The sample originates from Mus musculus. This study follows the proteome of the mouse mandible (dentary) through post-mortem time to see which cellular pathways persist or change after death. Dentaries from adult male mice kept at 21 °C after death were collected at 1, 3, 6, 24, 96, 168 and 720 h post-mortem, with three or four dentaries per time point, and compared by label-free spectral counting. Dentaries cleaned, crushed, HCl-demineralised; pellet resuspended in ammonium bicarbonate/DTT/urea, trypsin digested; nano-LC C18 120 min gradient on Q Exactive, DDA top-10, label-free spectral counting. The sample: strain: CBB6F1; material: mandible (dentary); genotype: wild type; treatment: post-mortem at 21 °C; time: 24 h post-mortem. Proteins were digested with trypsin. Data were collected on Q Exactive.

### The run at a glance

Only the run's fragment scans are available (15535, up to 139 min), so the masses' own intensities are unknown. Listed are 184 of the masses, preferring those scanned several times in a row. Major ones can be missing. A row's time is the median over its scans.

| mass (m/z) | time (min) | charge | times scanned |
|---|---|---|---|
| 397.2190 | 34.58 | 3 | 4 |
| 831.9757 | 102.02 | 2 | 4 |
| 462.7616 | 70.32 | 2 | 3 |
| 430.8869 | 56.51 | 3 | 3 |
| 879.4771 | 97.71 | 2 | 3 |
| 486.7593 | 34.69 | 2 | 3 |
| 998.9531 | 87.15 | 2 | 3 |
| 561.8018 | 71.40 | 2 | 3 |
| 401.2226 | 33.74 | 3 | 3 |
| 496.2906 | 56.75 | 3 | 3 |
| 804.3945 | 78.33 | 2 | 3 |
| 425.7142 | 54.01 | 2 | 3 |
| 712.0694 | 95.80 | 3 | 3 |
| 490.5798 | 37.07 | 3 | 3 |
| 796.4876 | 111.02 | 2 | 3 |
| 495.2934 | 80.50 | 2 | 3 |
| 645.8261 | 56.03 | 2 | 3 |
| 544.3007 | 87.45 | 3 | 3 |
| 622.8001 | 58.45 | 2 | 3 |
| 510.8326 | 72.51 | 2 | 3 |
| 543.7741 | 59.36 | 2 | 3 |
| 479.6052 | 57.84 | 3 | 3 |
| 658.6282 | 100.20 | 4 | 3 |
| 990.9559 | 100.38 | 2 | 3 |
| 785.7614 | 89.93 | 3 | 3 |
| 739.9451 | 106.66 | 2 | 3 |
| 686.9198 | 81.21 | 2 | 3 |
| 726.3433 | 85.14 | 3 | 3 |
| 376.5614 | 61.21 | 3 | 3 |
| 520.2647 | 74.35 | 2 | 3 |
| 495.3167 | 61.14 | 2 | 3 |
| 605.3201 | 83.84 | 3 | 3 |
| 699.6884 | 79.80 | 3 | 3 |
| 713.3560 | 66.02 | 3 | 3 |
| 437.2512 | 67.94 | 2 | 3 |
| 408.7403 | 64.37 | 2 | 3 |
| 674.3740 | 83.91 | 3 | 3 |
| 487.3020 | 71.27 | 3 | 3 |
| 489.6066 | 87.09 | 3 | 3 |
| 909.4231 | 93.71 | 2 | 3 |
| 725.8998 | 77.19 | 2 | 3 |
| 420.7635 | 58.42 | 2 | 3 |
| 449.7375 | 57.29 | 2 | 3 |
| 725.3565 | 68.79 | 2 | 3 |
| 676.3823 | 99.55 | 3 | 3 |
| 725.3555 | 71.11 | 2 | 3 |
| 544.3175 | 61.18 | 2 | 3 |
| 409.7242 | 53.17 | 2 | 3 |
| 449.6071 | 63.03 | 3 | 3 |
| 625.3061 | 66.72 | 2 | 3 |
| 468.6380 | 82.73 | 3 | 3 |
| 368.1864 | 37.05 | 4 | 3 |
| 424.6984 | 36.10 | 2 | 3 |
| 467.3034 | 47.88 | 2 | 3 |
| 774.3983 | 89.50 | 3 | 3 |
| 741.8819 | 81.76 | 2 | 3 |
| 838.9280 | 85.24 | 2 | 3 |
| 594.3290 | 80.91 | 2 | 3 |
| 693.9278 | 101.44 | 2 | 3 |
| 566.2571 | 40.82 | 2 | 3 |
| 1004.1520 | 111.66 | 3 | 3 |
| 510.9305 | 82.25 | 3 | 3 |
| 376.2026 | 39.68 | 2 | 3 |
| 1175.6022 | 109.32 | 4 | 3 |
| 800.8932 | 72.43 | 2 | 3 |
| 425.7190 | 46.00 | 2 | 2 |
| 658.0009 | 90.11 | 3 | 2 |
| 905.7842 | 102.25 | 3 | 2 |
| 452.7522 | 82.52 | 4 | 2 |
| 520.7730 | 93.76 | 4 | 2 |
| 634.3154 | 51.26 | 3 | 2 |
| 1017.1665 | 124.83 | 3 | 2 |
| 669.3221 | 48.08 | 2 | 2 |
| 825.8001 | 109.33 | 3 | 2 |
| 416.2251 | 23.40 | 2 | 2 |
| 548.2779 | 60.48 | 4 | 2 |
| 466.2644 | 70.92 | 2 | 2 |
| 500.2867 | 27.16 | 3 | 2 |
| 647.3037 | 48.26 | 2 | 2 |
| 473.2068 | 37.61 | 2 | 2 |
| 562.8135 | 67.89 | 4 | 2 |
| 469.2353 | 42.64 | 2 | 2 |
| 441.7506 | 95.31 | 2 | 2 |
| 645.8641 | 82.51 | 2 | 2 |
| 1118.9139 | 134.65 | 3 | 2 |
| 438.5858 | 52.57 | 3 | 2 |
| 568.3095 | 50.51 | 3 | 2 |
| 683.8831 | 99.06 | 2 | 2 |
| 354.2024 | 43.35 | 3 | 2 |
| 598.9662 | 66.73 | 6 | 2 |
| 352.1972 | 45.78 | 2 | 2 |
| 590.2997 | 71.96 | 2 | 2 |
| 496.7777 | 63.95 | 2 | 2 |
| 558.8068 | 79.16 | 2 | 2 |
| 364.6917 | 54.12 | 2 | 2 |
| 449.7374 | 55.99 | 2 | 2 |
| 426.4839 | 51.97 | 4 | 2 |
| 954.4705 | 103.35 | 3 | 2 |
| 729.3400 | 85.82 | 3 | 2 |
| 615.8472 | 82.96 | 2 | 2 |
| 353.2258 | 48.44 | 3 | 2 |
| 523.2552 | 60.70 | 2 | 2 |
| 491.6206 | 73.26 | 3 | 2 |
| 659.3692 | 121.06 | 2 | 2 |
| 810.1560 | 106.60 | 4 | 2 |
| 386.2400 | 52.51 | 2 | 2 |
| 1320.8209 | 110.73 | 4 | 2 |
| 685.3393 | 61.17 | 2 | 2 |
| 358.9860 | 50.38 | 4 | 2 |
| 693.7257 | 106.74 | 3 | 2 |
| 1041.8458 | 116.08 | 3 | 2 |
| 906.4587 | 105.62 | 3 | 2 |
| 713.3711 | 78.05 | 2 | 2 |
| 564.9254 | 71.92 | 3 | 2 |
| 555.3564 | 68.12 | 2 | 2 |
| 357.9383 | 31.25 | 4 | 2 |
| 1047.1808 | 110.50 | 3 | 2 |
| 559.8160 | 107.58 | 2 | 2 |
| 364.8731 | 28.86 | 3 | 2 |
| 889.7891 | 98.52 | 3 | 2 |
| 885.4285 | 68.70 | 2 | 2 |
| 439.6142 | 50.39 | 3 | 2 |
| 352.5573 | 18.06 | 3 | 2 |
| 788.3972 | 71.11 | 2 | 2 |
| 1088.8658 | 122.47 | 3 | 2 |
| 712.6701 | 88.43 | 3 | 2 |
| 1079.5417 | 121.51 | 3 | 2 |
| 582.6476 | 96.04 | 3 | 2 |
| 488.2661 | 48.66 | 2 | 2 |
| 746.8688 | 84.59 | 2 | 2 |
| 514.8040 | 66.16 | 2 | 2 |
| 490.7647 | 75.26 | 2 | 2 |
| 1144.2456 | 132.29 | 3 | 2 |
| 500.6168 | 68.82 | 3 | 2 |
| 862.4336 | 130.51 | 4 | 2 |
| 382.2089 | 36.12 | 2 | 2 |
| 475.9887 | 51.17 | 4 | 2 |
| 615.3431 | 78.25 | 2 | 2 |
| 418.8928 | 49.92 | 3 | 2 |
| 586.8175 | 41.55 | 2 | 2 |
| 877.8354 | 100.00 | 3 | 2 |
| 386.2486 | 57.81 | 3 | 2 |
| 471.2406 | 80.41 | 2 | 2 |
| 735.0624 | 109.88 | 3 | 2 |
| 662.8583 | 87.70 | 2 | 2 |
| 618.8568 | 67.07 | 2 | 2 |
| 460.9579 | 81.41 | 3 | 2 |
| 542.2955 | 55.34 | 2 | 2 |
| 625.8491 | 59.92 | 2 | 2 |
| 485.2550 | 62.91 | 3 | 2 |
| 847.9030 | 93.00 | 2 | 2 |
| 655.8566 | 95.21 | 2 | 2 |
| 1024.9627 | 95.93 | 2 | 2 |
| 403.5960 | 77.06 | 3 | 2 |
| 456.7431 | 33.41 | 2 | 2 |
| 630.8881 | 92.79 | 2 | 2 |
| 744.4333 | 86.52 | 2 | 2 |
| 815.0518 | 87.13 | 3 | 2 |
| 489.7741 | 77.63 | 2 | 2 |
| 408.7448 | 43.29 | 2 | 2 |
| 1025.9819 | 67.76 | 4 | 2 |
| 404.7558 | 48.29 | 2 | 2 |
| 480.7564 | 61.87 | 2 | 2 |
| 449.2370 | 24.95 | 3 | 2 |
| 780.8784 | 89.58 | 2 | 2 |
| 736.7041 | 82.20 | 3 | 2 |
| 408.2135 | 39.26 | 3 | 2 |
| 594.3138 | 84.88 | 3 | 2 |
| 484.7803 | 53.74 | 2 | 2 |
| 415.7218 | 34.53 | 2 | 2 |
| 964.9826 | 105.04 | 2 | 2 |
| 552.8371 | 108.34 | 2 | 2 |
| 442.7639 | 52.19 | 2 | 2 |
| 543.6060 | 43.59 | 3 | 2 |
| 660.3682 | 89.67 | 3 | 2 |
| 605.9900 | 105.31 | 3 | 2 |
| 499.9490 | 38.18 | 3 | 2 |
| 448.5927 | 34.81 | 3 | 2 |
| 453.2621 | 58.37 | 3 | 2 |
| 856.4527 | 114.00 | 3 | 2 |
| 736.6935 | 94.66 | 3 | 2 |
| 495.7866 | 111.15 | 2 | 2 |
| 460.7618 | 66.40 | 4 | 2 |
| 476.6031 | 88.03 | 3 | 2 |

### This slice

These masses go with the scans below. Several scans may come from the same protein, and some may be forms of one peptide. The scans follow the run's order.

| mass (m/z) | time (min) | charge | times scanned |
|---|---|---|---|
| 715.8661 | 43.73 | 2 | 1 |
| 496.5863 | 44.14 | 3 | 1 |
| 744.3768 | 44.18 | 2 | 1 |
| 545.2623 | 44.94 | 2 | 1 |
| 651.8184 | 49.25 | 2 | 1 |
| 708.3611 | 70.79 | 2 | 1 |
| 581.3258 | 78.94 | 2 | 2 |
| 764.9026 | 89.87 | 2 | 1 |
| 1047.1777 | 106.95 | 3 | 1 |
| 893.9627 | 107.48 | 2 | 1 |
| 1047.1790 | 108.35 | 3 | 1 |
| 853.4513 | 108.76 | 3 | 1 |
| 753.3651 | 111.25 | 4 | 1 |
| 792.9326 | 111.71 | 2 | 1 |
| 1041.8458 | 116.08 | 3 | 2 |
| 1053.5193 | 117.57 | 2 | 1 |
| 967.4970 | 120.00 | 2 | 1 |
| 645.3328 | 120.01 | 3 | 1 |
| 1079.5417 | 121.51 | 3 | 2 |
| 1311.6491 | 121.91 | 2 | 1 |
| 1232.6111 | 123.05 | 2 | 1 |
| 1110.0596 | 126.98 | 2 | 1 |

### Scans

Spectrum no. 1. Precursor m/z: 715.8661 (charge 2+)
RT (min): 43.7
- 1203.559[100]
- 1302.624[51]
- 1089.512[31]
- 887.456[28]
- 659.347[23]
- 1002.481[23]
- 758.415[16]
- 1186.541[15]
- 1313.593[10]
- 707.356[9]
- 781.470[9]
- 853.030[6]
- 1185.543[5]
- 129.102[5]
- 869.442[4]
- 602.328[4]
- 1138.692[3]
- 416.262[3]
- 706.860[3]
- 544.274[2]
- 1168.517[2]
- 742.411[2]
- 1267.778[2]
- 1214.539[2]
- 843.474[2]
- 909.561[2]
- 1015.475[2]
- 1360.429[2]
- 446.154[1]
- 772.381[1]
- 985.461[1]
Putative peptide: KVNSDEVGGEALGR
Confidence: near certain, 99%
Source protein: Hemoglobin subunit beta-1 (Hbb-b1, P02088) (or a close relative)
Peak assignments: 416.262 -> y4+; 602.328 -> y6+; 659.347 -> y7+; 758.415 -> y8+; 887.456 -> y9+; 1002.481 -> y10+; 1089.512 -> y11+; 1203.559 -> y12+; 1302.624 -> y13+; 544.274 -> b5+; 772.381 -> b7+; 1015.475 -> b10+; 869.442 -> y9-H2O+; 985.461 -> y10-NH3+; 1185.543 -> y12-H2O+; 1186.541 -> y12-NH3+; 706.860 -> precursor-H2O++; 707.356 -> precursor-NH3++; 446.154 -> internal NSDE

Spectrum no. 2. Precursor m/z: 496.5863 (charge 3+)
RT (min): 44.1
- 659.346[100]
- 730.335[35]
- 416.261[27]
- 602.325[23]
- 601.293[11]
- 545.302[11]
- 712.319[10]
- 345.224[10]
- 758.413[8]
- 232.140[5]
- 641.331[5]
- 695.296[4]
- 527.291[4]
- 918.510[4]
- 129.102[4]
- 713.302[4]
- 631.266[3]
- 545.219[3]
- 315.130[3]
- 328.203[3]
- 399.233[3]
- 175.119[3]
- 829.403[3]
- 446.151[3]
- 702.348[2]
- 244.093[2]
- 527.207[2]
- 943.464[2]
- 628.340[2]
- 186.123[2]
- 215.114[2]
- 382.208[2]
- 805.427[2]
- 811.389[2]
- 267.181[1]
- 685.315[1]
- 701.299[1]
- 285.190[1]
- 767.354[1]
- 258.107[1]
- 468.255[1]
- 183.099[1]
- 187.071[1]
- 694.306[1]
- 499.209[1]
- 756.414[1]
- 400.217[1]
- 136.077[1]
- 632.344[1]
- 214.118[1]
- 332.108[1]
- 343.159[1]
Against scan 1, the neutral mass is about 57.02 Da heavier. Shared peaks include that scan's y4+, y6+, y7+ and y8+. Shifted by that mass: scan 1's b5+ to 601.293 (b6+ here), b7+ to 829.403 (b8+ here).
Putative peptide: GKVNSDEVGGEALGR
Confidence: near certain, 99%
Source protein: Hemoglobin subunit beta-1 (Hbb-b1, P02088) (or a close relative)
Peak assignments: 175.119 -> y1+; 232.140 -> y2+; 345.224 -> y3+; 416.261 -> y4+; 545.302 -> y5+; 602.325 -> y6+; 659.346 -> y7+; 758.413 -> y8+; 186.123 -> b2+; 285.190 -> b3+; 399.233 -> b4+; 601.293 -> b6+; 730.335 -> b7+; 829.403 -> b8+; 215.114 -> y2-NH3+; 527.291 -> y5-H2O+; 641.331 -> y7-H2O+; 267.181 -> b3-H2O+; 382.208 -> b4-NH3+; 468.255 -> b5-H2O+; 712.319 -> b7-H2O+; 713.302 -> b7-NH3+; 811.389 -> b8-H2O+; 187.071 -> internal GE; 214.118 -> internal VN; 244.093 -> internal GGE; 258.107 -> internal GEA; 315.130 -> internal GGEA; 332.108 -> internal SDE; 343.159 -> internal EVGG; 446.151 -> internal NSDE

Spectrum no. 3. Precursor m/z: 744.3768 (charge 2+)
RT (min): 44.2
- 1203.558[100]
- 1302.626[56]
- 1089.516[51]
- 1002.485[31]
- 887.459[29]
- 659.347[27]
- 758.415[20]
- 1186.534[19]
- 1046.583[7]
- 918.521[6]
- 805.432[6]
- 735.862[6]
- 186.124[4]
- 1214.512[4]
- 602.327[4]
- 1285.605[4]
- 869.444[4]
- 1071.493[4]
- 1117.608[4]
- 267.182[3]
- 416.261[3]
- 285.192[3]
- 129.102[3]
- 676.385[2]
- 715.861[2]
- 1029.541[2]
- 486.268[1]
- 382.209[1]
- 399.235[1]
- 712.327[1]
Same neutral mass as scan 2, in a different charge state and at about the same time. The peaks in common include that scan's b2+, b3+, b4+, y4+, y6+, y7+ and y8+.
Putative peptide: GKVNSDEVGGEALGR
Confidence: near certain, 99%
Source protein: Hemoglobin subunit beta-1 (Hbb-b1, P02088) (or a close relative)
Peak assignments: 416.261 -> y4+; 602.327 -> y6+; 659.347 -> y7+; 758.415 -> y8+; 887.459 -> y9+; 1002.485 -> y10+; 1089.516 -> y11+; 1203.558 -> y12+; 1302.626 -> y13+; 715.861 -> y14++; 186.124 -> b2+; 285.192 -> b3+; 399.235 -> b4+; 486.268 -> b5+; 869.444 -> y9-H2O+; 1186.534 -> y12-NH3+; 1285.605 -> y13-NH3+; 267.182 -> b3-H2O+; 382.209 -> b4-NH3+; 712.327 -> b7-H2O+; 735.862 -> precursor-NH3++

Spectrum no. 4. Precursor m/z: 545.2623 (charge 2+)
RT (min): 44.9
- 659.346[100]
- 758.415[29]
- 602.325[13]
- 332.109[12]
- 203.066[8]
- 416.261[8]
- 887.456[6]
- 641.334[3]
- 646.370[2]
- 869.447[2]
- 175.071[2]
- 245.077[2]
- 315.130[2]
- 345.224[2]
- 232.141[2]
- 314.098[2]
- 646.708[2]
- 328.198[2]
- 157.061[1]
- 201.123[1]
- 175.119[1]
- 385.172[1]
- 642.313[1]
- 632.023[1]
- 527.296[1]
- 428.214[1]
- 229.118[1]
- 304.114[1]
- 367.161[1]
Compared with scan 1, this peptide measures about 341.21 Da lighter. The peaks in common include scan 1's y4+, y6+, y7+, y8+ and y9+. Shifted by that mass: scan 1's b5+ to 203.066 (b2+ here).
Putative peptide: SDEVGGEALGR
Confidence: near certain, 99%
Source protein: Hemoglobin subunit beta-1 (Hbb-b1, P02088) (or a close relative)
Peak assignments: 175.119 -> y1+; 232.141 -> y2+; 345.224 -> y3+; 416.261 -> y4+; 602.325 -> y6+; 659.346 -> y7+; 758.415 -> y8+; 887.456 -> y9+; 203.066 -> b2+; 332.109 -> b3+; 328.198 -> y3-NH3+; 527.296 -> y5-H2O+; 641.334 -> y7-H2O+; 869.447 -> y9-H2O+; 314.098 -> b3-H2O+; 175.071 -> a2+; 304.114 -> a3+; 201.123 -> internal EV-CO; 229.118 -> internal EV; 245.077 -> internal DE; 315.130 -> internal GGEA

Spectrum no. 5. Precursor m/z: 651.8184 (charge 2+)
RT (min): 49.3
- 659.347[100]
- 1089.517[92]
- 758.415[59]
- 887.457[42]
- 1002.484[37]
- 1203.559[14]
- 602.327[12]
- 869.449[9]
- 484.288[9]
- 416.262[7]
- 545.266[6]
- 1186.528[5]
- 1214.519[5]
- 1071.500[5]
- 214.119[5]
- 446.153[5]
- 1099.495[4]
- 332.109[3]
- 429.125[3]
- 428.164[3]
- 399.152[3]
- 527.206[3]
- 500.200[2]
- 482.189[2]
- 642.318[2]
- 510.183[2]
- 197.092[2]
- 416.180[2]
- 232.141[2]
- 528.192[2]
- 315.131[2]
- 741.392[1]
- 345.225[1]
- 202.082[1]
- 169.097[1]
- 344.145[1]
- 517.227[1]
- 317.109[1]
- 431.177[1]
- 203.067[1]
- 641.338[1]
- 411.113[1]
Compared with scan 1, the neutral mass is about 128.10 Da lighter. Recurring here: scan 1's y4+, y6+, y7+, y8+, y9+, y10+, y11+ and y12+. Moved by the same mass: scan 1's b5+ to 416.180 (b4+ here).
Putative peptide: VNSDEVGGEALGR
Confidence: near certain, 99%
Source protein: Hemoglobin subunit beta-1 (Hbb-b1, P02088) (or a close relative)
Peak assignments: 232.141 -> y2+; 345.225 -> y3+; 416.262 -> y4+; 602.327 -> y6+; 659.347 -> y7+; 758.415 -> y8+; 887.457 -> y9+; 1002.484 -> y10+; 1089.517 -> y11+; 545.266 -> y11++; 1203.559 -> y12+; 214.119 -> b2+; 416.180 -> b4+; 1071.500 -> b11+; 641.338 -> y7-H2O+; 642.318 -> y7-NH3+; 741.392 -> y8-NH3+; 869.449 -> y9-H2O+; 1186.528 -> y12-NH3+; 197.092 -> b2-NH3+; 399.152 -> b4-NH3+; 527.206 -> b5-H2O+; 528.192 -> b5-NH3+; 202.082 -> internal NS; 203.067 -> internal SD; 315.131 -> internal GGEA; 317.109 -> internal NSD; 332.109 -> internal SDE; 344.145 -> internal DEV; 431.177 -> internal SDEV; 446.153 -> internal NSDE

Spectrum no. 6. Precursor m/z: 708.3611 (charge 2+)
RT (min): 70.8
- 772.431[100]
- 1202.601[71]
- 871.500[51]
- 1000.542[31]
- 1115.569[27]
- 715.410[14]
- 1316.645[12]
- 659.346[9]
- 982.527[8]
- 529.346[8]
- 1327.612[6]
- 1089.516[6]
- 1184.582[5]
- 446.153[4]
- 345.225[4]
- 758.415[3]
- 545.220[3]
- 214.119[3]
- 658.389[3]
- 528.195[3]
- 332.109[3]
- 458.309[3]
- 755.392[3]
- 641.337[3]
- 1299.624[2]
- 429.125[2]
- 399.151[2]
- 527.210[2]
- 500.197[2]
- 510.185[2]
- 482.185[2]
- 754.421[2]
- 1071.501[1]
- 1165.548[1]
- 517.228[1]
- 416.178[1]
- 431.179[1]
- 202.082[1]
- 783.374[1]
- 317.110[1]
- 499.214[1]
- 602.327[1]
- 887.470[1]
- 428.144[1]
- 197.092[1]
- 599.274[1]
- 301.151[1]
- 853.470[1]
Compared with scan 5, this peptide measures about 113.09 Da heavier. Shared peaks include that scan's b2+, b4+ and b11+. Shifted by that mass: that scan's y2+ to 345.225 (y3+ here), y3+ to 458.309 (y4+ here), y4+ to 529.346 (y5+ here), y6+ to 715.410 (y7+ here), y7+ to 772.431 (y8+ here).
Putative peptide: VNSDEVGGEALGRL
Confidence: near certain, 99%
Source protein: Hemoglobin subunit beta-1 (Hbb-b1, P02088) (or a close relative)
Peak assignments: 345.225 -> y3+; 458.309 -> y4+; 529.346 -> y5+; 658.389 -> y6+; 715.410 -> y7+; 772.431 -> y8+; 871.500 -> y9+; 1000.542 -> y10+; 1115.569 -> y11+; 1202.601 -> y12+; 1316.645 -> y13+; 214.119 -> b2+; 301.151 -> b3+; 416.178 -> b4+; 545.220 -> b5+; 1071.501 -> b11+; 754.421 -> y8-H2O+; 982.527 -> y10-H2O+; 1184.582 -> y12-H2O+; 1299.624 -> y13-NH3+; 197.092 -> b2-NH3+; 399.151 -> b4-NH3+; 527.210 -> b5-H2O+; 528.195 -> b5-NH3+; 517.228 -> a5+; 202.082 -> internal NS; 317.110 -> internal NSD; 332.109 -> internal SDE; 431.179 -> internal SDEV; 446.153 -> internal NSDE

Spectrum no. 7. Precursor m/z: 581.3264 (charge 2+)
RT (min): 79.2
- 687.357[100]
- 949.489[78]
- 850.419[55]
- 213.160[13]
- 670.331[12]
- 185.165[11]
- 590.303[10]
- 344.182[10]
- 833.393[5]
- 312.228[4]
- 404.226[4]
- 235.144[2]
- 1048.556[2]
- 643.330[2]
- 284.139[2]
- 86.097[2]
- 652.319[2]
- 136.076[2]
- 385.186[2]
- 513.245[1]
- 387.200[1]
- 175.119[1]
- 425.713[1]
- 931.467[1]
Putative peptide: LVVYPWTQR
Confidence: near certain, 99%
Source protein: Hemoglobin subunit beta-1 (Hbb-b1, P02088) (or a close relative)
Peak assignments: 175.119 -> y1+; 404.226 -> y3+; 590.303 -> y4+; 687.357 -> y5+; 344.182 -> y5++; 850.419 -> y6+; 425.713 -> y6++; 949.489 -> y7+; 1048.556 -> y8+; 213.160 -> b2+; 312.228 -> b3+; 387.200 -> y3-NH3+; 670.331 -> y5-NH3+; 833.393 -> y6-NH3+; 185.165 -> a2+; 284.139 -> internal PW; 385.186 -> internal PWT; 513.245 -> internal PWTQ; 86.097 -> imm L/I; 136.076 -> imm Y

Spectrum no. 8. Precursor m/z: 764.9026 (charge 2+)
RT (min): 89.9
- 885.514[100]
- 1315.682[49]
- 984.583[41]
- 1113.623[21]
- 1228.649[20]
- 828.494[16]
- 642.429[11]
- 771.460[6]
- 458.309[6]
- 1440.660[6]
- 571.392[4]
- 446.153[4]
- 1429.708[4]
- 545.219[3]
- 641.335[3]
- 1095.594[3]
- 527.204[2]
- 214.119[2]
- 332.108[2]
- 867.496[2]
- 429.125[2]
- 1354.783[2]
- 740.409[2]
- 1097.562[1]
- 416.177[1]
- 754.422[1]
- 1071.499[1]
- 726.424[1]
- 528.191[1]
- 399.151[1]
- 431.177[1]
Relative to scan 6, this peptide measures about 113.08 Da heavier. Recurring here: that scan's b2+, b4+, b5+ and b11+. Shifted by that mass: that scan's y3+ to 458.309 (y4+ here), y4+ to 571.392 (y5+ here), y5+ to 642.429 (y6+ here), y7+ to 828.494 (y8+ here), y8+ to 885.514 (y9+ here).
Putative peptide: VNSDEVGGEALGRLL
Confidence: near certain, 99%
Source protein: Hemoglobin subunit beta-1 (Hbb-b1, P02088) (or a close relative)
Peak assignments: 458.309 -> y4+; 571.392 -> y5+; 642.429 -> y6+; 828.494 -> y8+; 885.514 -> y9+; 984.583 -> y10+; 1113.623 -> y11+; 1228.649 -> y12+; 1315.682 -> y13+; 214.119 -> b2+; 416.177 -> b4+; 545.219 -> b5+; 1071.499 -> b11+; 867.496 -> y9-H2O+; 399.151 -> b4-NH3+; 527.204 -> b5-H2O+; 528.191 -> b5-NH3+; 332.108 -> internal SDE; 431.177 -> internal SDEV; 446.153 -> internal NSDE

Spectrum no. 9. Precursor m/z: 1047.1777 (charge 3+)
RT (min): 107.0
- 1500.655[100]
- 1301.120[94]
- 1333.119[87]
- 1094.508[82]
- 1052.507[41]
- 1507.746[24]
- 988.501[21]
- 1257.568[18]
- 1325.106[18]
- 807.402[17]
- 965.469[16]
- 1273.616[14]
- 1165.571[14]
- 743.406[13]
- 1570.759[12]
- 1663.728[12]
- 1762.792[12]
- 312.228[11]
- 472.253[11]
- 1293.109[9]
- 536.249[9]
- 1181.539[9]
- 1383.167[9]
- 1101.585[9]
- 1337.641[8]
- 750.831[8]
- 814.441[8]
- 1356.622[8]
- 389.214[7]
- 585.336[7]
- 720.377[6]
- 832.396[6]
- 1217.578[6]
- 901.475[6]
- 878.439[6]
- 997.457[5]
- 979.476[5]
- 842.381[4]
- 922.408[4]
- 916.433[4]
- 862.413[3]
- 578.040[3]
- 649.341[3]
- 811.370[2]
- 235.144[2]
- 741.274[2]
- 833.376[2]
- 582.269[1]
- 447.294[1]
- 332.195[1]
Putative peptide: LVVYPWTQRYFDSFGDLSSASAIM[Oxidation]GNAK
Confidence: very likely, 90%
Source protein: Hemoglobin subunit beta-1 (Hbb-b1, P02088) (or a close relative)
Peak assignments: 332.195 -> y3+; 389.214 -> y4+; 536.249 -> y5+; 649.341 -> y6+; 720.377 -> y7+; 807.402 -> y8+; 878.439 -> y9+; 965.469 -> y10+; 1052.507 -> y11+; 1165.571 -> y12+; 1337.641 -> y14+; 1333.119 -> y24++; 312.228 -> b3+; 472.253 -> y5-CH4SO+; 585.336 -> y6-CH4SO+; 743.406 -> y8-CH4SO+; 814.441 -> y9-CH4SO+; 901.475 -> y10-CH4SO+; 988.501 -> y11-CH4SO+; 1101.585 -> y12-CH4SO+; 1507.746 -> y16-CH4SO+; 1301.120 -> y24-CH4SO++; 582.269 -> internal RYFD

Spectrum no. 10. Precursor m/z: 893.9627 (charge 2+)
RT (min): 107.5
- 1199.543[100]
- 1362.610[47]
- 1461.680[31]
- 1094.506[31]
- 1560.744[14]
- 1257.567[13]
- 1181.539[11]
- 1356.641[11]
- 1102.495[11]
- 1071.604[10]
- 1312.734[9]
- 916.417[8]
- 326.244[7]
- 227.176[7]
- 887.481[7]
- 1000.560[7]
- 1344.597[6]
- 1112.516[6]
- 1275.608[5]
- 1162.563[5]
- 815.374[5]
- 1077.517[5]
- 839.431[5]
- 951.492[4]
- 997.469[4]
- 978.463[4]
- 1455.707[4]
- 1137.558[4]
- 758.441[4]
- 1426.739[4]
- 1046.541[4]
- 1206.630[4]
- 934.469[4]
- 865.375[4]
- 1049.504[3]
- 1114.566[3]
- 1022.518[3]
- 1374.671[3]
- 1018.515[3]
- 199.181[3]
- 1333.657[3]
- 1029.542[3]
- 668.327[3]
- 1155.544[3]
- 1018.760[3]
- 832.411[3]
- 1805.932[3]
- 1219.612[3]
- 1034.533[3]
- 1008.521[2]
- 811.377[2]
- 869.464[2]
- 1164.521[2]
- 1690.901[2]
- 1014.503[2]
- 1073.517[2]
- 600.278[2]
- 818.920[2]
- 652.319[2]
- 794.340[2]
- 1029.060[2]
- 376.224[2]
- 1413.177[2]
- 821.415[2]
Putative peptide: LLVVYPWTQRYFDS
Confidence: near certain, 99%
Source protein: Hemoglobin subunit beta-1 (Hbb-b1, P02088) (or a close relative)
Peak assignments: 815.374 -> y6+; 916.417 -> y7+; 1102.495 -> y8+; 1199.543 -> y9+; 600.278 -> y9++; 1362.610 -> y10+; 1461.680 -> y11+; 1560.744 -> y12+; 227.176 -> b2+; 326.244 -> b3+; 1181.539 -> y9-H2O+; 1344.597 -> y10-H2O+; 199.181 -> a2+; 832.411 -> internal PWTQRY

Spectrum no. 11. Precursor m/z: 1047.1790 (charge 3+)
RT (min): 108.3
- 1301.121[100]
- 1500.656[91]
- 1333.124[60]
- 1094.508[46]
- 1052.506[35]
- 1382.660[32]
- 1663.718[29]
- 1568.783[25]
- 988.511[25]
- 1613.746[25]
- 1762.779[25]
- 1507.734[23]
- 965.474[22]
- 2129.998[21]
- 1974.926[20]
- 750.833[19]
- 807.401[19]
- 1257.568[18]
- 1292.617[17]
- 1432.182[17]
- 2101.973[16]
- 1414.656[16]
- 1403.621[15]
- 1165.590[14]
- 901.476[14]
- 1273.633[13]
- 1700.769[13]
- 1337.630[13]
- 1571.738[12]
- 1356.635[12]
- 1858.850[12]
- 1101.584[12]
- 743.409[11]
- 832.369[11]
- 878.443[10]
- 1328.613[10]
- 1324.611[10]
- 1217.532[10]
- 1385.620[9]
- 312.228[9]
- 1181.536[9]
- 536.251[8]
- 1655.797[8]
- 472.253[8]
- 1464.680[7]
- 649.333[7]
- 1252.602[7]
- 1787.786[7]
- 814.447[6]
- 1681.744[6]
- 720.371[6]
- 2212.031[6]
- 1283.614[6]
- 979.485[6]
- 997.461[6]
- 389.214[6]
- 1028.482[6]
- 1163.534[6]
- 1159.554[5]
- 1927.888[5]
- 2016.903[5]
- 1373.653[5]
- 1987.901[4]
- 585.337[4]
The same precursor as scan 9. Recurring here: that scan's y7+, y8+, y9+, y10+, y11+, y12+, y14+ and y24++.
Putative peptide: LVVYPWTQRYFDSFGDLSSASAIM[Oxidation]GNAK
Confidence: near certain, 99%
Source protein: Hemoglobin subunit beta-1 (Hbb-b1, P02088) (or a close relative)
Peak assignments: 389.214 -> y4+; 536.251 -> y5+; 649.333 -> y6+; 720.371 -> y7+; 807.401 -> y8+; 878.443 -> y9+; 965.474 -> y10+; 1052.506 -> y11+; 1165.590 -> y12+; 1337.630 -> y14+; 1571.738 -> y16+; 1333.124 -> y24++; 1414.656 -> y25++; 312.228 -> b3+; 1568.783 -> b12+; 1974.926 -> b16+; 472.253 -> y5-CH4SO+; 585.337 -> y6-CH4SO+; 743.409 -> y8-CH4SO+; 814.447 -> y9-CH4SO+; 901.476 -> y10-CH4SO+; 988.511 -> y11-CH4SO+; 1101.584 -> y12-CH4SO+; 1273.633 -> y14-CH4SO+; 1507.734 -> y16-CH4SO+; 1301.121 -> y24-CH4SO++; 1324.611 -> y24-NH3++; 1382.660 -> y25-CH4SO++

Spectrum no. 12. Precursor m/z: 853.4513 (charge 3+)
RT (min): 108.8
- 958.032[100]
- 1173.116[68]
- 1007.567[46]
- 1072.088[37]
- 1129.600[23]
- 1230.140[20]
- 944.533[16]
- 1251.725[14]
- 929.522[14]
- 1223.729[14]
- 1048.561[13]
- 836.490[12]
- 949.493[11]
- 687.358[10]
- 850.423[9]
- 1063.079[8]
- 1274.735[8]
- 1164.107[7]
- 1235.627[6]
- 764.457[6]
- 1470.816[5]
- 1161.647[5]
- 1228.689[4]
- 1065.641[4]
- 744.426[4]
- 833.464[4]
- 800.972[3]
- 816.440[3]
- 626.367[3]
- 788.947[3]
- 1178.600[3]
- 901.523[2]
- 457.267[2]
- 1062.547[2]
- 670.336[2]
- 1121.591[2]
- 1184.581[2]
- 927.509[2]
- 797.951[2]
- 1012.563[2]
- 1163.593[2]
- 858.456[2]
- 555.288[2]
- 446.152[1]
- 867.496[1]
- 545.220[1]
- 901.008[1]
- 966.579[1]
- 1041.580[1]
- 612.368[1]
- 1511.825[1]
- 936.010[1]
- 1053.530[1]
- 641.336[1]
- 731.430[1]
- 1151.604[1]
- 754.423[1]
Compared with scan 7, this peptide measures about 1396.69 Da heavier. The peaks in common include that scan's y5+, y6+, y7+ and y8+.
Putative peptide: VNSDEVGGEALGRLLVVYPWTQR
Confidence: near certain, 99%
Source protein: Hemoglobin subunit beta-1 (Hbb-b1, P02088) (or a close relative)
Peak assignments: 687.358 -> y5+; 850.423 -> y6+; 949.493 -> y7+; 1048.561 -> y8+; 1161.647 -> y9+; 1274.735 -> y10+; 744.426 -> y12++; 800.972 -> y13++; 836.490 -> y14++; 901.008 -> y15++; 929.522 -> y16++; 958.032 -> y17++; 1007.567 -> y18++; 1072.088 -> y19++; 1129.600 -> y20++; 1173.116 -> y21++; 1230.140 -> y22++; 545.220 -> b5+; 670.336 -> y5-NH3+; 1470.816 -> y12-NH3+; 1063.079 -> y19-H2O++; 1164.107 -> y21-H2O++; 446.152 -> internal NSDE

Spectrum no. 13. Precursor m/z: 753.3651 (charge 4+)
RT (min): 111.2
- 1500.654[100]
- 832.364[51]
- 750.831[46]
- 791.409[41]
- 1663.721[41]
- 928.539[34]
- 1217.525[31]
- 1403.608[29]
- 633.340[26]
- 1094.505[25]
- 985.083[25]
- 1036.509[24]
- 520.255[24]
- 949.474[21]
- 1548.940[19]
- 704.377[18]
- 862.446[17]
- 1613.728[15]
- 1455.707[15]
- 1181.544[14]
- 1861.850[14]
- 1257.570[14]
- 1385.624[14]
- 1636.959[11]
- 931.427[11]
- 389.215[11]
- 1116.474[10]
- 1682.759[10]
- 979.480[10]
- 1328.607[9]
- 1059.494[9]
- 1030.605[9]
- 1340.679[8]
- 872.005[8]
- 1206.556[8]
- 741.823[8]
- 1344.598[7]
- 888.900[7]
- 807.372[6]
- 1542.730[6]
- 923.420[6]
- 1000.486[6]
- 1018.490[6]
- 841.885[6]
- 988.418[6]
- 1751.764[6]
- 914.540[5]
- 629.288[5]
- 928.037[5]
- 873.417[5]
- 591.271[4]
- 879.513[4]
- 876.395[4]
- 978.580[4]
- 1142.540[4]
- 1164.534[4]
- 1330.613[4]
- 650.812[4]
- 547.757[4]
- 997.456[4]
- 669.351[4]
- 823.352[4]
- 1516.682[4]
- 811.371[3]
Relative to scan 9, this peptide measures about 129.08 Da lighter. The peaks in common include that scan's y4+. Moved by the same mass: that scan's y6+ to 520.255 (y5+ here), y12+ to 1036.509 (y11+ here).
Putative peptide: VVYPWTQRYFDSFGDLSSASAIMGNAK
Confidence: very likely, 90%
Source protein: Hemoglobin subunit beta-1 (Hbb-b1, P02088) (or a close relative)
Peak assignments: 389.215 -> y4+; 520.255 -> y5+; 633.340 -> y6+; 704.377 -> y7+; 791.409 -> y8+; 862.446 -> y9+; 949.474 -> y10+; 1036.509 -> y11+; 1340.679 -> b10+; 1455.707 -> b11+; 1542.730 -> b12+; 1861.850 -> b15+; 931.427 -> b15++; 1018.490 -> y11-H2O+; 669.351 -> internal PWTQR

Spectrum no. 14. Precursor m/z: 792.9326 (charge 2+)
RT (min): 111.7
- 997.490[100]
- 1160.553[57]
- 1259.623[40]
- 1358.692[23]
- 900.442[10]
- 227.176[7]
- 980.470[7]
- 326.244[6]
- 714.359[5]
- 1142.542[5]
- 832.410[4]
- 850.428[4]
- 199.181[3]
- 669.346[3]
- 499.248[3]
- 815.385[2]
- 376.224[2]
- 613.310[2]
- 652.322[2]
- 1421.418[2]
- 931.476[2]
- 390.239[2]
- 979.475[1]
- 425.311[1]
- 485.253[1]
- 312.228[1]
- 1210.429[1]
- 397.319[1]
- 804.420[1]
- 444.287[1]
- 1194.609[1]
Compared with scan 10, this peptide measures about 202.06 Da lighter. Recurring here: that scan's b2+ and b3+. Moved by the same mass, divided by the ion's charge: scan 10's y6+ to 613.310 (y4+ here), y7+ to 714.359 (y5+ here), y8+ to 900.442 (y6+ here), y9+ to 997.490 (y7+ here), y9++ to 499.248 (y7++ here).
Putative peptide: LLVVYPWTQRYF
Confidence: near certain, 99%
Source protein: Hemoglobin subunit beta-1 (Hbb-b1, P02088) (or a close relative)
Peak assignments: 485.253 -> y3+; 613.310 -> y4+; 714.359 -> y5+; 900.442 -> y6+; 997.490 -> y7+; 499.248 -> y7++; 1160.553 -> y8+; 1259.623 -> y9+; 1358.692 -> y10+; 227.176 -> b2+; 326.244 -> b3+; 425.311 -> b4+; 979.475 -> y7-H2O+; 980.470 -> y7-NH3+; 1142.542 -> y8-H2O+; 199.181 -> a2+; 397.319 -> a4+; 312.228 -> internal LVV; 669.346 -> internal PWTQR; 832.410 -> internal PWTQRY

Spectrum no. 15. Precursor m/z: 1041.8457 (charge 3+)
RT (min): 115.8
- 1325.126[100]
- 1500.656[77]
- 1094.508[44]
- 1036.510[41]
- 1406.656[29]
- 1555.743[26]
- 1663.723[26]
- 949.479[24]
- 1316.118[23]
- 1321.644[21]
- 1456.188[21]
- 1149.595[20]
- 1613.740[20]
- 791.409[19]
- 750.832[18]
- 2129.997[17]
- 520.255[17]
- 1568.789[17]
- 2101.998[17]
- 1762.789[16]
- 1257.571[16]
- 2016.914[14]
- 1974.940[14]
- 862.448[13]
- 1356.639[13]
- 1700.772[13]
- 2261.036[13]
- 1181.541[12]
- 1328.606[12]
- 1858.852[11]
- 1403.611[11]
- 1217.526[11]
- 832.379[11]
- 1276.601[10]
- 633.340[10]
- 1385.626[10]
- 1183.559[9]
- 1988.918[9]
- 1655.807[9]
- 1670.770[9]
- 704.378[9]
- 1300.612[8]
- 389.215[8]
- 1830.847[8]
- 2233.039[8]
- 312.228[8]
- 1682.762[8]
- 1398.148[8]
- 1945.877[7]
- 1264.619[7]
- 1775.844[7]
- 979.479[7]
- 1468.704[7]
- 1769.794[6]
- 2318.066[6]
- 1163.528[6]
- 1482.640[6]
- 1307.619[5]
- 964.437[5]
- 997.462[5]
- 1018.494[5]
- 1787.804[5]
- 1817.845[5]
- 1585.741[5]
Relative to scan 9, the neutral mass is about 16.00 Da lighter. The peaks in common include that scan's b3+ and y4+. Shifted by that mass: that scan's y5+ to 520.255, y6+ to 633.340, y7+ to 704.378, y8+ to 791.409, y9+ to 862.448.
Putative peptide: LVVYPWTQRYFDSFGDLSSASAIMGNAK
Confidence: near certain, 99%
Source protein: Hemoglobin subunit beta-1 (Hbb-b1, P02088) (or a close relative)
Peak assignments: 389.215 -> y4+; 520.255 -> y5+; 633.340 -> y6+; 704.378 -> y7+; 791.409 -> y8+; 862.448 -> y9+; 949.479 -> y10+; 1036.510 -> y11+; 1149.595 -> y12+; 1264.619 -> y13+; 1321.644 -> y14+; 1468.704 -> y15+; 1555.743 -> y16+; 1670.770 -> y17+; 1817.845 -> y18+; 1183.559 -> y22++; 1276.601 -> y23++; 1325.126 -> y24++; 1406.656 -> y25++; 1456.188 -> y26++; 312.228 -> b3+; 1568.789 -> b12+; 1974.940 -> b16+; 1018.494 -> y11-H2O+; 1316.118 -> y24-H2O++; 1398.148 -> y25-NH3++

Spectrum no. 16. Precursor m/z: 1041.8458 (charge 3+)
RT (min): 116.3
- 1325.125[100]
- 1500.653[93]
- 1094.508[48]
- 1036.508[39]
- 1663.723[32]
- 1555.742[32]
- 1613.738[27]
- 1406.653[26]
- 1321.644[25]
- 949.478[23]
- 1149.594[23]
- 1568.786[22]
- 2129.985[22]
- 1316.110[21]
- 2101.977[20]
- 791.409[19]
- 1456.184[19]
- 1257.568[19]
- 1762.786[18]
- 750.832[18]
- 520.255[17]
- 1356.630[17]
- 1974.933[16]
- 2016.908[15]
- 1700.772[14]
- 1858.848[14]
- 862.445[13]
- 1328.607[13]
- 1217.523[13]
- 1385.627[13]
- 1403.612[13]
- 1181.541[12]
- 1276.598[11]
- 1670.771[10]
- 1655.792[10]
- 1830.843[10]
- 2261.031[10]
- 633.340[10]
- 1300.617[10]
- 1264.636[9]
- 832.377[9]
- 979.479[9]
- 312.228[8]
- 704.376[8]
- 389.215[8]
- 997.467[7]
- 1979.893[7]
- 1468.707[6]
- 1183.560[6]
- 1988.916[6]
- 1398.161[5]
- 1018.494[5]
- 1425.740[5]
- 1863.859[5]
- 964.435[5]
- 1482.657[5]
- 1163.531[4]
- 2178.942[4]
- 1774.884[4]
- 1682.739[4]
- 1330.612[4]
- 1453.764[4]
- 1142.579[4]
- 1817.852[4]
Same precursor as scan 15. Recurring here: scan 15's y16+, y17+, y18+, y22++, y23++, y24++, y25++ and y26++.
Putative peptide: LVVYPWTQRYFDSFGDLSSASAIMGNAK
Confidence: near certain, 99%
Source protein: Hemoglobin subunit beta-1 (Hbb-b1, P02088) (or a close relative)
Peak assignments: 389.215 -> y4+; 520.255 -> y5+; 633.340 -> y6+; 704.376 -> y7+; 791.409 -> y8+; 862.445 -> y9+; 949.478 -> y10+; 1036.508 -> y11+; 1149.594 -> y12+; 1321.644 -> y14+; 1468.707 -> y15+; 1555.742 -> y16+; 1670.771 -> y17+; 1817.852 -> y18+; 1183.560 -> y22++; 1276.598 -> y23++; 1325.125 -> y24++; 1406.653 -> y25++; 1456.184 -> y26++; 312.228 -> b3+; 1453.764 -> b11+; 1568.786 -> b12+; 1974.933 -> b16+; 1018.494 -> y11-H2O+; 1316.110 -> y24-H2O++

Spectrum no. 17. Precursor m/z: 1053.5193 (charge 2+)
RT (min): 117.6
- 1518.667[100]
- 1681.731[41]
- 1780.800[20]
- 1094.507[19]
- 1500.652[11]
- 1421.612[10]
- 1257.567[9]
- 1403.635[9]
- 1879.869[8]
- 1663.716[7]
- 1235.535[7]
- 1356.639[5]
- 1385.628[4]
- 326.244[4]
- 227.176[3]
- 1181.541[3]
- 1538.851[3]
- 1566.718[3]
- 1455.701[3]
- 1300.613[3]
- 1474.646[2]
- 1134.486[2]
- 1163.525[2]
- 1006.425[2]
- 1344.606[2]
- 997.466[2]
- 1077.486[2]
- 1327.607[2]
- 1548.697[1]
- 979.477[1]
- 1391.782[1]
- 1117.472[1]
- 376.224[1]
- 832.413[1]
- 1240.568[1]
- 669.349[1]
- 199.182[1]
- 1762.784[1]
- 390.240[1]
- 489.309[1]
Compared with scan 10, the neutral mass is about 319.11 Da heavier. Recurring here: that scan's b2+ and b3+. Moved by the same mass: scan 10's y6+ to 1134.486 (y9+ here), y7+ to 1235.535 (y10+ here), y8+ to 1421.612 (y11+ here), y9+ to 1518.667 (y12+ here), y10+ to 1681.731 (y13+ here).
Putative peptide: LLVVYPWTQRYFDSFGD
Confidence: near certain, 99%
Source protein: Hemoglobin subunit beta-1 (Hbb-b1, P02088) (or a close relative)
Peak assignments: 1006.425 -> y8+; 1134.486 -> y9+; 1235.535 -> y10+; 1421.612 -> y11+; 1518.667 -> y12+; 1681.731 -> y13+; 1780.800 -> y14+; 1879.869 -> y15+; 227.176 -> b2+; 326.244 -> b3+; 1500.652 -> y12-H2O+; 1663.716 -> y13-H2O+; 1762.784 -> y14-H2O+; 199.182 -> a2+; 669.349 -> internal PWTQR; 832.413 -> internal PWTQRY

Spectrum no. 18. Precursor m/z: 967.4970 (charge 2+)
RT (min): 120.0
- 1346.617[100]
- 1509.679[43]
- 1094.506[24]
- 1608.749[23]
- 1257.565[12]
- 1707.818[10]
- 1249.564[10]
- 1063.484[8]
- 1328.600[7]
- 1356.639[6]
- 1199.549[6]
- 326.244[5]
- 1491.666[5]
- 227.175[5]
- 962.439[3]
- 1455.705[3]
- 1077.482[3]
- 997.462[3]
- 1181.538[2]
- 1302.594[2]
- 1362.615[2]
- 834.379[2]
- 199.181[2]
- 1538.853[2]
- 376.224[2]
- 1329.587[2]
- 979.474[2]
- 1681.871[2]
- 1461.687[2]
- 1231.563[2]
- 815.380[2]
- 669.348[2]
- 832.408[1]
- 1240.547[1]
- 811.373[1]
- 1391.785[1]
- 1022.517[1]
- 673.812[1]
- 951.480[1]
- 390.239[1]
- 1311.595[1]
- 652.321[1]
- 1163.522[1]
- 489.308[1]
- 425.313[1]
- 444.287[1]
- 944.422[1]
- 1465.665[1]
Relative to scan 10, this peptide measures about 147.07 Da heavier. The peaks in common include scan 10's b2+ and b3+. Shifted by that mass, divided by the ion's charge: that scan's y6+ to 962.439 (y7+ here), y7+ to 1063.484 (y8+ here), y8+ to 1249.564 (y9+ here), y9+ to 1346.617 (y10+ here), y9++ to 673.812 (y10++ here).
Putative peptide: LLVVYPWTQRYFDSF
Confidence: near certain, 99%
Source protein: Hemoglobin subunit beta-1 (Hbb-b1, P02088) (or a close relative)
Peak assignments: 834.379 -> y6+; 962.439 -> y7+; 1063.484 -> y8+; 1249.564 -> y9+; 1346.617 -> y10+; 673.812 -> y10++; 1509.679 -> y11+; 1608.749 -> y12+; 1707.818 -> y13+; 227.175 -> b2+; 326.244 -> b3+; 425.313 -> b4+; 1681.871 -> b13+; 944.422 -> y7-H2O+; 1231.563 -> y9-H2O+; 1328.600 -> y10-H2O+; 1329.587 -> y10-NH3+; 1491.666 -> y11-H2O+; 199.181 -> a2+; 669.348 -> internal PWTQR; 832.408 -> internal PWTQRY

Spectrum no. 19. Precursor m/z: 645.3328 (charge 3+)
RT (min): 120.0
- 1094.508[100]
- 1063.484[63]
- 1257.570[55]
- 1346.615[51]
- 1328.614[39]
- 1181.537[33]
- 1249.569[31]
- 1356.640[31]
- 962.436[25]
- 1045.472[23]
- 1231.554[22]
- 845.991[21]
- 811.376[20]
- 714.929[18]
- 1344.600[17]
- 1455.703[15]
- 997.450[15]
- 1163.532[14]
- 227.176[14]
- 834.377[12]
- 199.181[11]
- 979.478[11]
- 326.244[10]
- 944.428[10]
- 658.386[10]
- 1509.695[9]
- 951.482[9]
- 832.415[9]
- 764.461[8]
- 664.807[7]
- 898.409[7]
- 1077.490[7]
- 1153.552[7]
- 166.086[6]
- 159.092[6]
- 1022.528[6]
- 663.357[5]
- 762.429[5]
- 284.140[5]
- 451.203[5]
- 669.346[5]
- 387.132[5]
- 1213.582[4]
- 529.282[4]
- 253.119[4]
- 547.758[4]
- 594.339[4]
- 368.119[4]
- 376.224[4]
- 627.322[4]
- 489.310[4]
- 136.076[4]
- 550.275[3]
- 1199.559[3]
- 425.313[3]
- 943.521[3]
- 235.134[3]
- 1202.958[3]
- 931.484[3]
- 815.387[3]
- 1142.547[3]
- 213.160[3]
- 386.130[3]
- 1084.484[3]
Same neutral mass as scan 18, at another charge and at about the same time. The peaks in common include scan 18's b2+, b3+, b4+, y6+, y7+, y8+, y9+ and y10+.
Putative peptide: LLVVYPWTQRYFDSF
Confidence: near certain, 99%
Source protein: Hemoglobin subunit beta-1 (Hbb-b1, P02088) (or a close relative)
Peak assignments: 166.086 -> y1+; 253.119 -> y2+; 834.377 -> y6+; 962.436 -> y7+; 1063.484 -> y8+; 1249.569 -> y9+; 1346.615 -> y10+; 227.176 -> b2+; 326.244 -> b3+; 425.313 -> b4+; 944.428 -> y7-H2O+; 1045.472 -> y8-H2O+; 1231.554 -> y9-H2O+; 1328.614 -> y10-H2O+; 664.807 -> y10-H2O++; 199.181 -> a2+; 213.160 -> internal LV; 284.140 -> internal PW; 669.346 -> internal PWTQR; 832.415 -> internal PWTQRY; 136.076 -> imm Y; 159.092 -> imm W

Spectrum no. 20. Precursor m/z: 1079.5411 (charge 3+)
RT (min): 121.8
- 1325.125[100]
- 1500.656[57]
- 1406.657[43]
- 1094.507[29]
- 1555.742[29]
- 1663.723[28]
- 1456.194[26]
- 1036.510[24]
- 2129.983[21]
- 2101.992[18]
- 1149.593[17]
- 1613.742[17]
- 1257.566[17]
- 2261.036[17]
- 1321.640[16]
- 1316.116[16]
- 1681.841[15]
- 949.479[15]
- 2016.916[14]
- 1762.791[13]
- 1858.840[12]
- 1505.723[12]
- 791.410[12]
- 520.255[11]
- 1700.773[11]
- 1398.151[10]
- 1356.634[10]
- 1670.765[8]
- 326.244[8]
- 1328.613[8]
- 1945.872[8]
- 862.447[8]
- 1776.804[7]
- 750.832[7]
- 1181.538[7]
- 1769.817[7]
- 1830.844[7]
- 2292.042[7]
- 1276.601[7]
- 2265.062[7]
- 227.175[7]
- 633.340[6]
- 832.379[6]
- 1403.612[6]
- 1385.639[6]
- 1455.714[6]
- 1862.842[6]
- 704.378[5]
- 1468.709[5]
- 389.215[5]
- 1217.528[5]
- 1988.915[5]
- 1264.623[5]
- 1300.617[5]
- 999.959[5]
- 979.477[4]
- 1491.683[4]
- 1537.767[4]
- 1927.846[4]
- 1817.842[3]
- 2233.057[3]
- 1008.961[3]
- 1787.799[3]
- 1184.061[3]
Against scan 16, this peptide measures about 113.09 Da heavier. Shared peaks include scan 16's y15+, y16+, y17+, y18+, y23++, y24++, y25++ and y26++.
Putative peptide: LLVVYPWTQRYFDSFGDLSSASAIMGNAK
Confidence: near certain, 99%
Source protein: Hemoglobin subunit beta-1 (Hbb-b1, P02088) (or a close relative)
Peak assignments: 389.215 -> y4+; 520.255 -> y5+; 633.340 -> y6+; 704.378 -> y7+; 791.410 -> y8+; 862.447 -> y9+; 949.479 -> y10+; 1036.510 -> y11+; 1149.593 -> y12+; 1264.623 -> y13+; 1321.640 -> y14+; 1468.709 -> y15+; 1555.742 -> y16+; 1670.765 -> y17+; 1817.842 -> y18+; 2265.062 -> y21+; 1276.601 -> y23++; 1325.125 -> y24++; 1406.657 -> y25++; 1456.194 -> y26++; 1505.723 -> y27++; 227.175 -> b2+; 326.244 -> b3+; 1316.116 -> y24-H2O++; 1398.151 -> y25-NH3++

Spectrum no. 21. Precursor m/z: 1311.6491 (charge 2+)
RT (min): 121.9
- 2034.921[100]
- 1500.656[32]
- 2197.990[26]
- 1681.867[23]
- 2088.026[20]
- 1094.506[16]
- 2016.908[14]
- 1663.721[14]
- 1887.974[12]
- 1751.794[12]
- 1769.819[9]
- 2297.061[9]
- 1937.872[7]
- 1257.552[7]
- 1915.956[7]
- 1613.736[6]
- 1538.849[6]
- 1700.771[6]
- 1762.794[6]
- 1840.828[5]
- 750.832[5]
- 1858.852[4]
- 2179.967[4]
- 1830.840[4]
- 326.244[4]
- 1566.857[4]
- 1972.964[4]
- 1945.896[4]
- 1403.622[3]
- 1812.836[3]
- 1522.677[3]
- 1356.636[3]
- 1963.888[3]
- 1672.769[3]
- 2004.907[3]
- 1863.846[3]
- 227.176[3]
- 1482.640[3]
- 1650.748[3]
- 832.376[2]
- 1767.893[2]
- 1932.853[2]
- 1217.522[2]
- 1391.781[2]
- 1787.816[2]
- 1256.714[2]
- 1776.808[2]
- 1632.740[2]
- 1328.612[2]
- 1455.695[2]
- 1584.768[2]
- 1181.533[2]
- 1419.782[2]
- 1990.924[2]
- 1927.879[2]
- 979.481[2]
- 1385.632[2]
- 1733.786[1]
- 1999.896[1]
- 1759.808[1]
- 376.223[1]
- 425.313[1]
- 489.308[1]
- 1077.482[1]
Compared with scan 17, this peptide measures about 516.26 Da heavier. The peaks in common include scan 17's b2+ and b3+. Moved by the same mass: that scan's y8+ to 1522.677 (y14+ here), y9+ to 1650.748 (y15+ here), y10+ to 1751.794 (y16+ here), y11+ to 1937.872 (y17+ here), y12+ to 2034.921 (y18+ here).
Putative peptide: LLVVYPWTQRYFDSFGDLSSASA
Confidence: near certain, 99%
Source protein: Hemoglobin subunit beta-1 (Hbb-b1, P02088) (or a close relative)
Peak assignments: 1522.677 -> y14+; 1650.748 -> y15+; 1751.794 -> y16+; 1937.872 -> y17+; 2034.921 -> y18+; 2197.990 -> y19+; 2297.061 -> y20+; 227.176 -> b2+; 326.244 -> b3+; 425.313 -> b4+; 1256.714 -> b10+; 1419.782 -> b11+; 1566.857 -> b12+; 1681.867 -> b13+; 1915.956 -> b15+; 2088.026 -> b17+; 1632.740 -> y15-H2O+; 1733.786 -> y16-H2O+; 2016.908 -> y18-H2O+; 2179.967 -> y19-H2O+; 1391.781 -> a11+; 1538.849 -> a12+; 1887.974 -> a15+

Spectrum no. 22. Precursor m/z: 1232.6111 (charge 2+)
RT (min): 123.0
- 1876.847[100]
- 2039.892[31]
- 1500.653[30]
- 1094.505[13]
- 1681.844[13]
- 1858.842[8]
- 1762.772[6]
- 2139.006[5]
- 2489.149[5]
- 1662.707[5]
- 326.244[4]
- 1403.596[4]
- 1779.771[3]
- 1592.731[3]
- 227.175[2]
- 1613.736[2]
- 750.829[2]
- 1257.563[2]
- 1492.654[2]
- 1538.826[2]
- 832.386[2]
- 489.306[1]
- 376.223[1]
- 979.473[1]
Relative to scan 21, the neutral mass is about 158.08 Da lighter. The peaks in common include scan 21's b2+, b3+ and b13+. Moved by the same mass: that scan's y15+ to 1492.654 (y13+ here), y17+ to 1779.771 (y15+ here), y18+ to 1876.847 (y16+ here), y19+ to 2039.892 (y17+ here), y20+ to 2139.006 (y18+ here).
Putative peptide: LLVVYPWTQRYFDSFGDLSSA
Confidence: very likely, 90%
Source protein: Hemoglobin subunit beta-1 (Hbb-b1, P02088) (or a close relative)
Peak assignments: 1492.654 -> y13+; 1779.771 -> y15+; 1876.847 -> y16+; 2039.892 -> y17+; 2139.006 -> y18+; 227.175 -> b2+; 326.244 -> b3+; 1681.844 -> b13+; 1762.772 -> y15-NH3+; 1858.842 -> y16-H2O+

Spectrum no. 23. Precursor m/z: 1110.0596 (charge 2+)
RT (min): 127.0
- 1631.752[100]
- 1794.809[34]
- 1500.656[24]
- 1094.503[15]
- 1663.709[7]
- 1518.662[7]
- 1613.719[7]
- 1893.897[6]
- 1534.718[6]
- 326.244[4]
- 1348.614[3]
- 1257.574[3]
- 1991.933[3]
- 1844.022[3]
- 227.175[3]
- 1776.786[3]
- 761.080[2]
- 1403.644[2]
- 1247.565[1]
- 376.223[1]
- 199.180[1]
Relative to scan 17, this peptide measures about 113.08 Da heavier. The peaks in common include that scan's b2+ and b3+. Moved by the same mass: that scan's y9+ to 1247.565 (y10+ here), y10+ to 1348.614 (y11+ here), y12+ to 1631.752 (y13+ here), y13+ to 1794.809 (y14+ here), y14+ to 1893.897 (y15+ here).
Putative peptide: LLVVYPWTQRYFDSFGDL
Confidence: very likely, 90%
Source protein: Hemoglobin subunit beta-1 (Hbb-b1, P02088) (or a close relative)
Peak assignments: 1247.565 -> y10+; 1348.614 -> y11+; 1631.752 -> y13+; 1794.809 -> y14+; 1893.897 -> y15+; 227.175 -> b2+; 326.244 -> b3+; 1776.786 -> y14-H2O+; 199.180 -> a2+

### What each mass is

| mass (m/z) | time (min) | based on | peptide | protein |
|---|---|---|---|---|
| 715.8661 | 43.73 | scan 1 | KVNSDEVGGEALGR | Hbb-b1 (or a close relative) |
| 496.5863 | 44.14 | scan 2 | GKVNSDEVGGEALGR | Hbb-b1 (or a close relative) |
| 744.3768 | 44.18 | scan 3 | GKVNSDEVGGEALGR | Hbb-b1 (or a close relative) |
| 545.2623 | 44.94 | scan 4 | SDEVGGEALGR | Hbb-b1 (or a close relative) |
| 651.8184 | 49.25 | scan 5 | VNSDEVGGEALGR | Hbb-b1 (or a close relative) |
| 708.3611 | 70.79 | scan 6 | VNSDEVGGEALGRL | Hbb-b1 (or a close relative) |
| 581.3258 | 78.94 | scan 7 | LVVYPWTQR | Hbb-b1 (or a close relative) |
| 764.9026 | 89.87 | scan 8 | VNSDEVGGEALGRLL | Hbb-b1 (or a close relative) |
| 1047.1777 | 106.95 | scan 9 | LVVYPWTQRYFDSFGDLSSASAIM[Oxidation]GNAK | Hbb-b1 (or a close relative) |
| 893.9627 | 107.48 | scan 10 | LLVVYPWTQRYFDS | Hbb-b1 (or a close relative) |
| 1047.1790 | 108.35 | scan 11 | LVVYPWTQRYFDSFGDLSSASAIM[Oxidation]GNAK | Hbb-b1 (or a close relative) |
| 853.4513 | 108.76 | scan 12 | VNSDEVGGEALGRLLVVYPWTQR | Hbb-b1 (or a close relative) |
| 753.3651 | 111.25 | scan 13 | VVYPWTQRYFDSFGDLSSASAIMGNAK | Hbb-b1 (or a close relative) |
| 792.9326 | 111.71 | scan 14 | LLVVYPWTQRYF | Hbb-b1 (or a close relative) |
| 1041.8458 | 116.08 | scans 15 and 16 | LVVYPWTQRYFDSFGDLSSASAIMGNAK | Hbb-b1 (or a close relative) |
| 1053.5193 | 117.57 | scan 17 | LLVVYPWTQRYFDSFGD | Hbb-b1 (or a close relative) |
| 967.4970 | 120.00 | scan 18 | LLVVYPWTQRYFDSF | Hbb-b1 (or a close relative) |
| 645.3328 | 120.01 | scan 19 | LLVVYPWTQRYFDSF | Hbb-b1 (or a close relative) |
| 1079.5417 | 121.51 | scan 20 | LLVVYPWTQRYFDSFGDLSSASAIMGNAK | Hbb-b1 (or a close relative) |
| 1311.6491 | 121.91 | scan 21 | LLVVYPWTQRYFDSFGDLSSASA | Hbb-b1 (or a close relative) |
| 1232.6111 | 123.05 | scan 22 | LLVVYPWTQRYFDSFGDLSSA | Hbb-b1 (or a close relative) |
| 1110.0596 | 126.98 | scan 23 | LLVVYPWTQRYFDSFGDL | Hbb-b1 (or a close relative) |

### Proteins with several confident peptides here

- Scans 1, 2, 3, 4, 5, 6, 7, 8, 9, 10, 11, 12, 13, 14, 15, 16, 17, 18, 19, 20, 21, 22 and 23: 18 peptides of Hemoglobin subunit beta-1 (Hbb-b1, P02088). These scans cover residues 17-60 of its 147 residues. 8 of the peptides could also come from a close relative.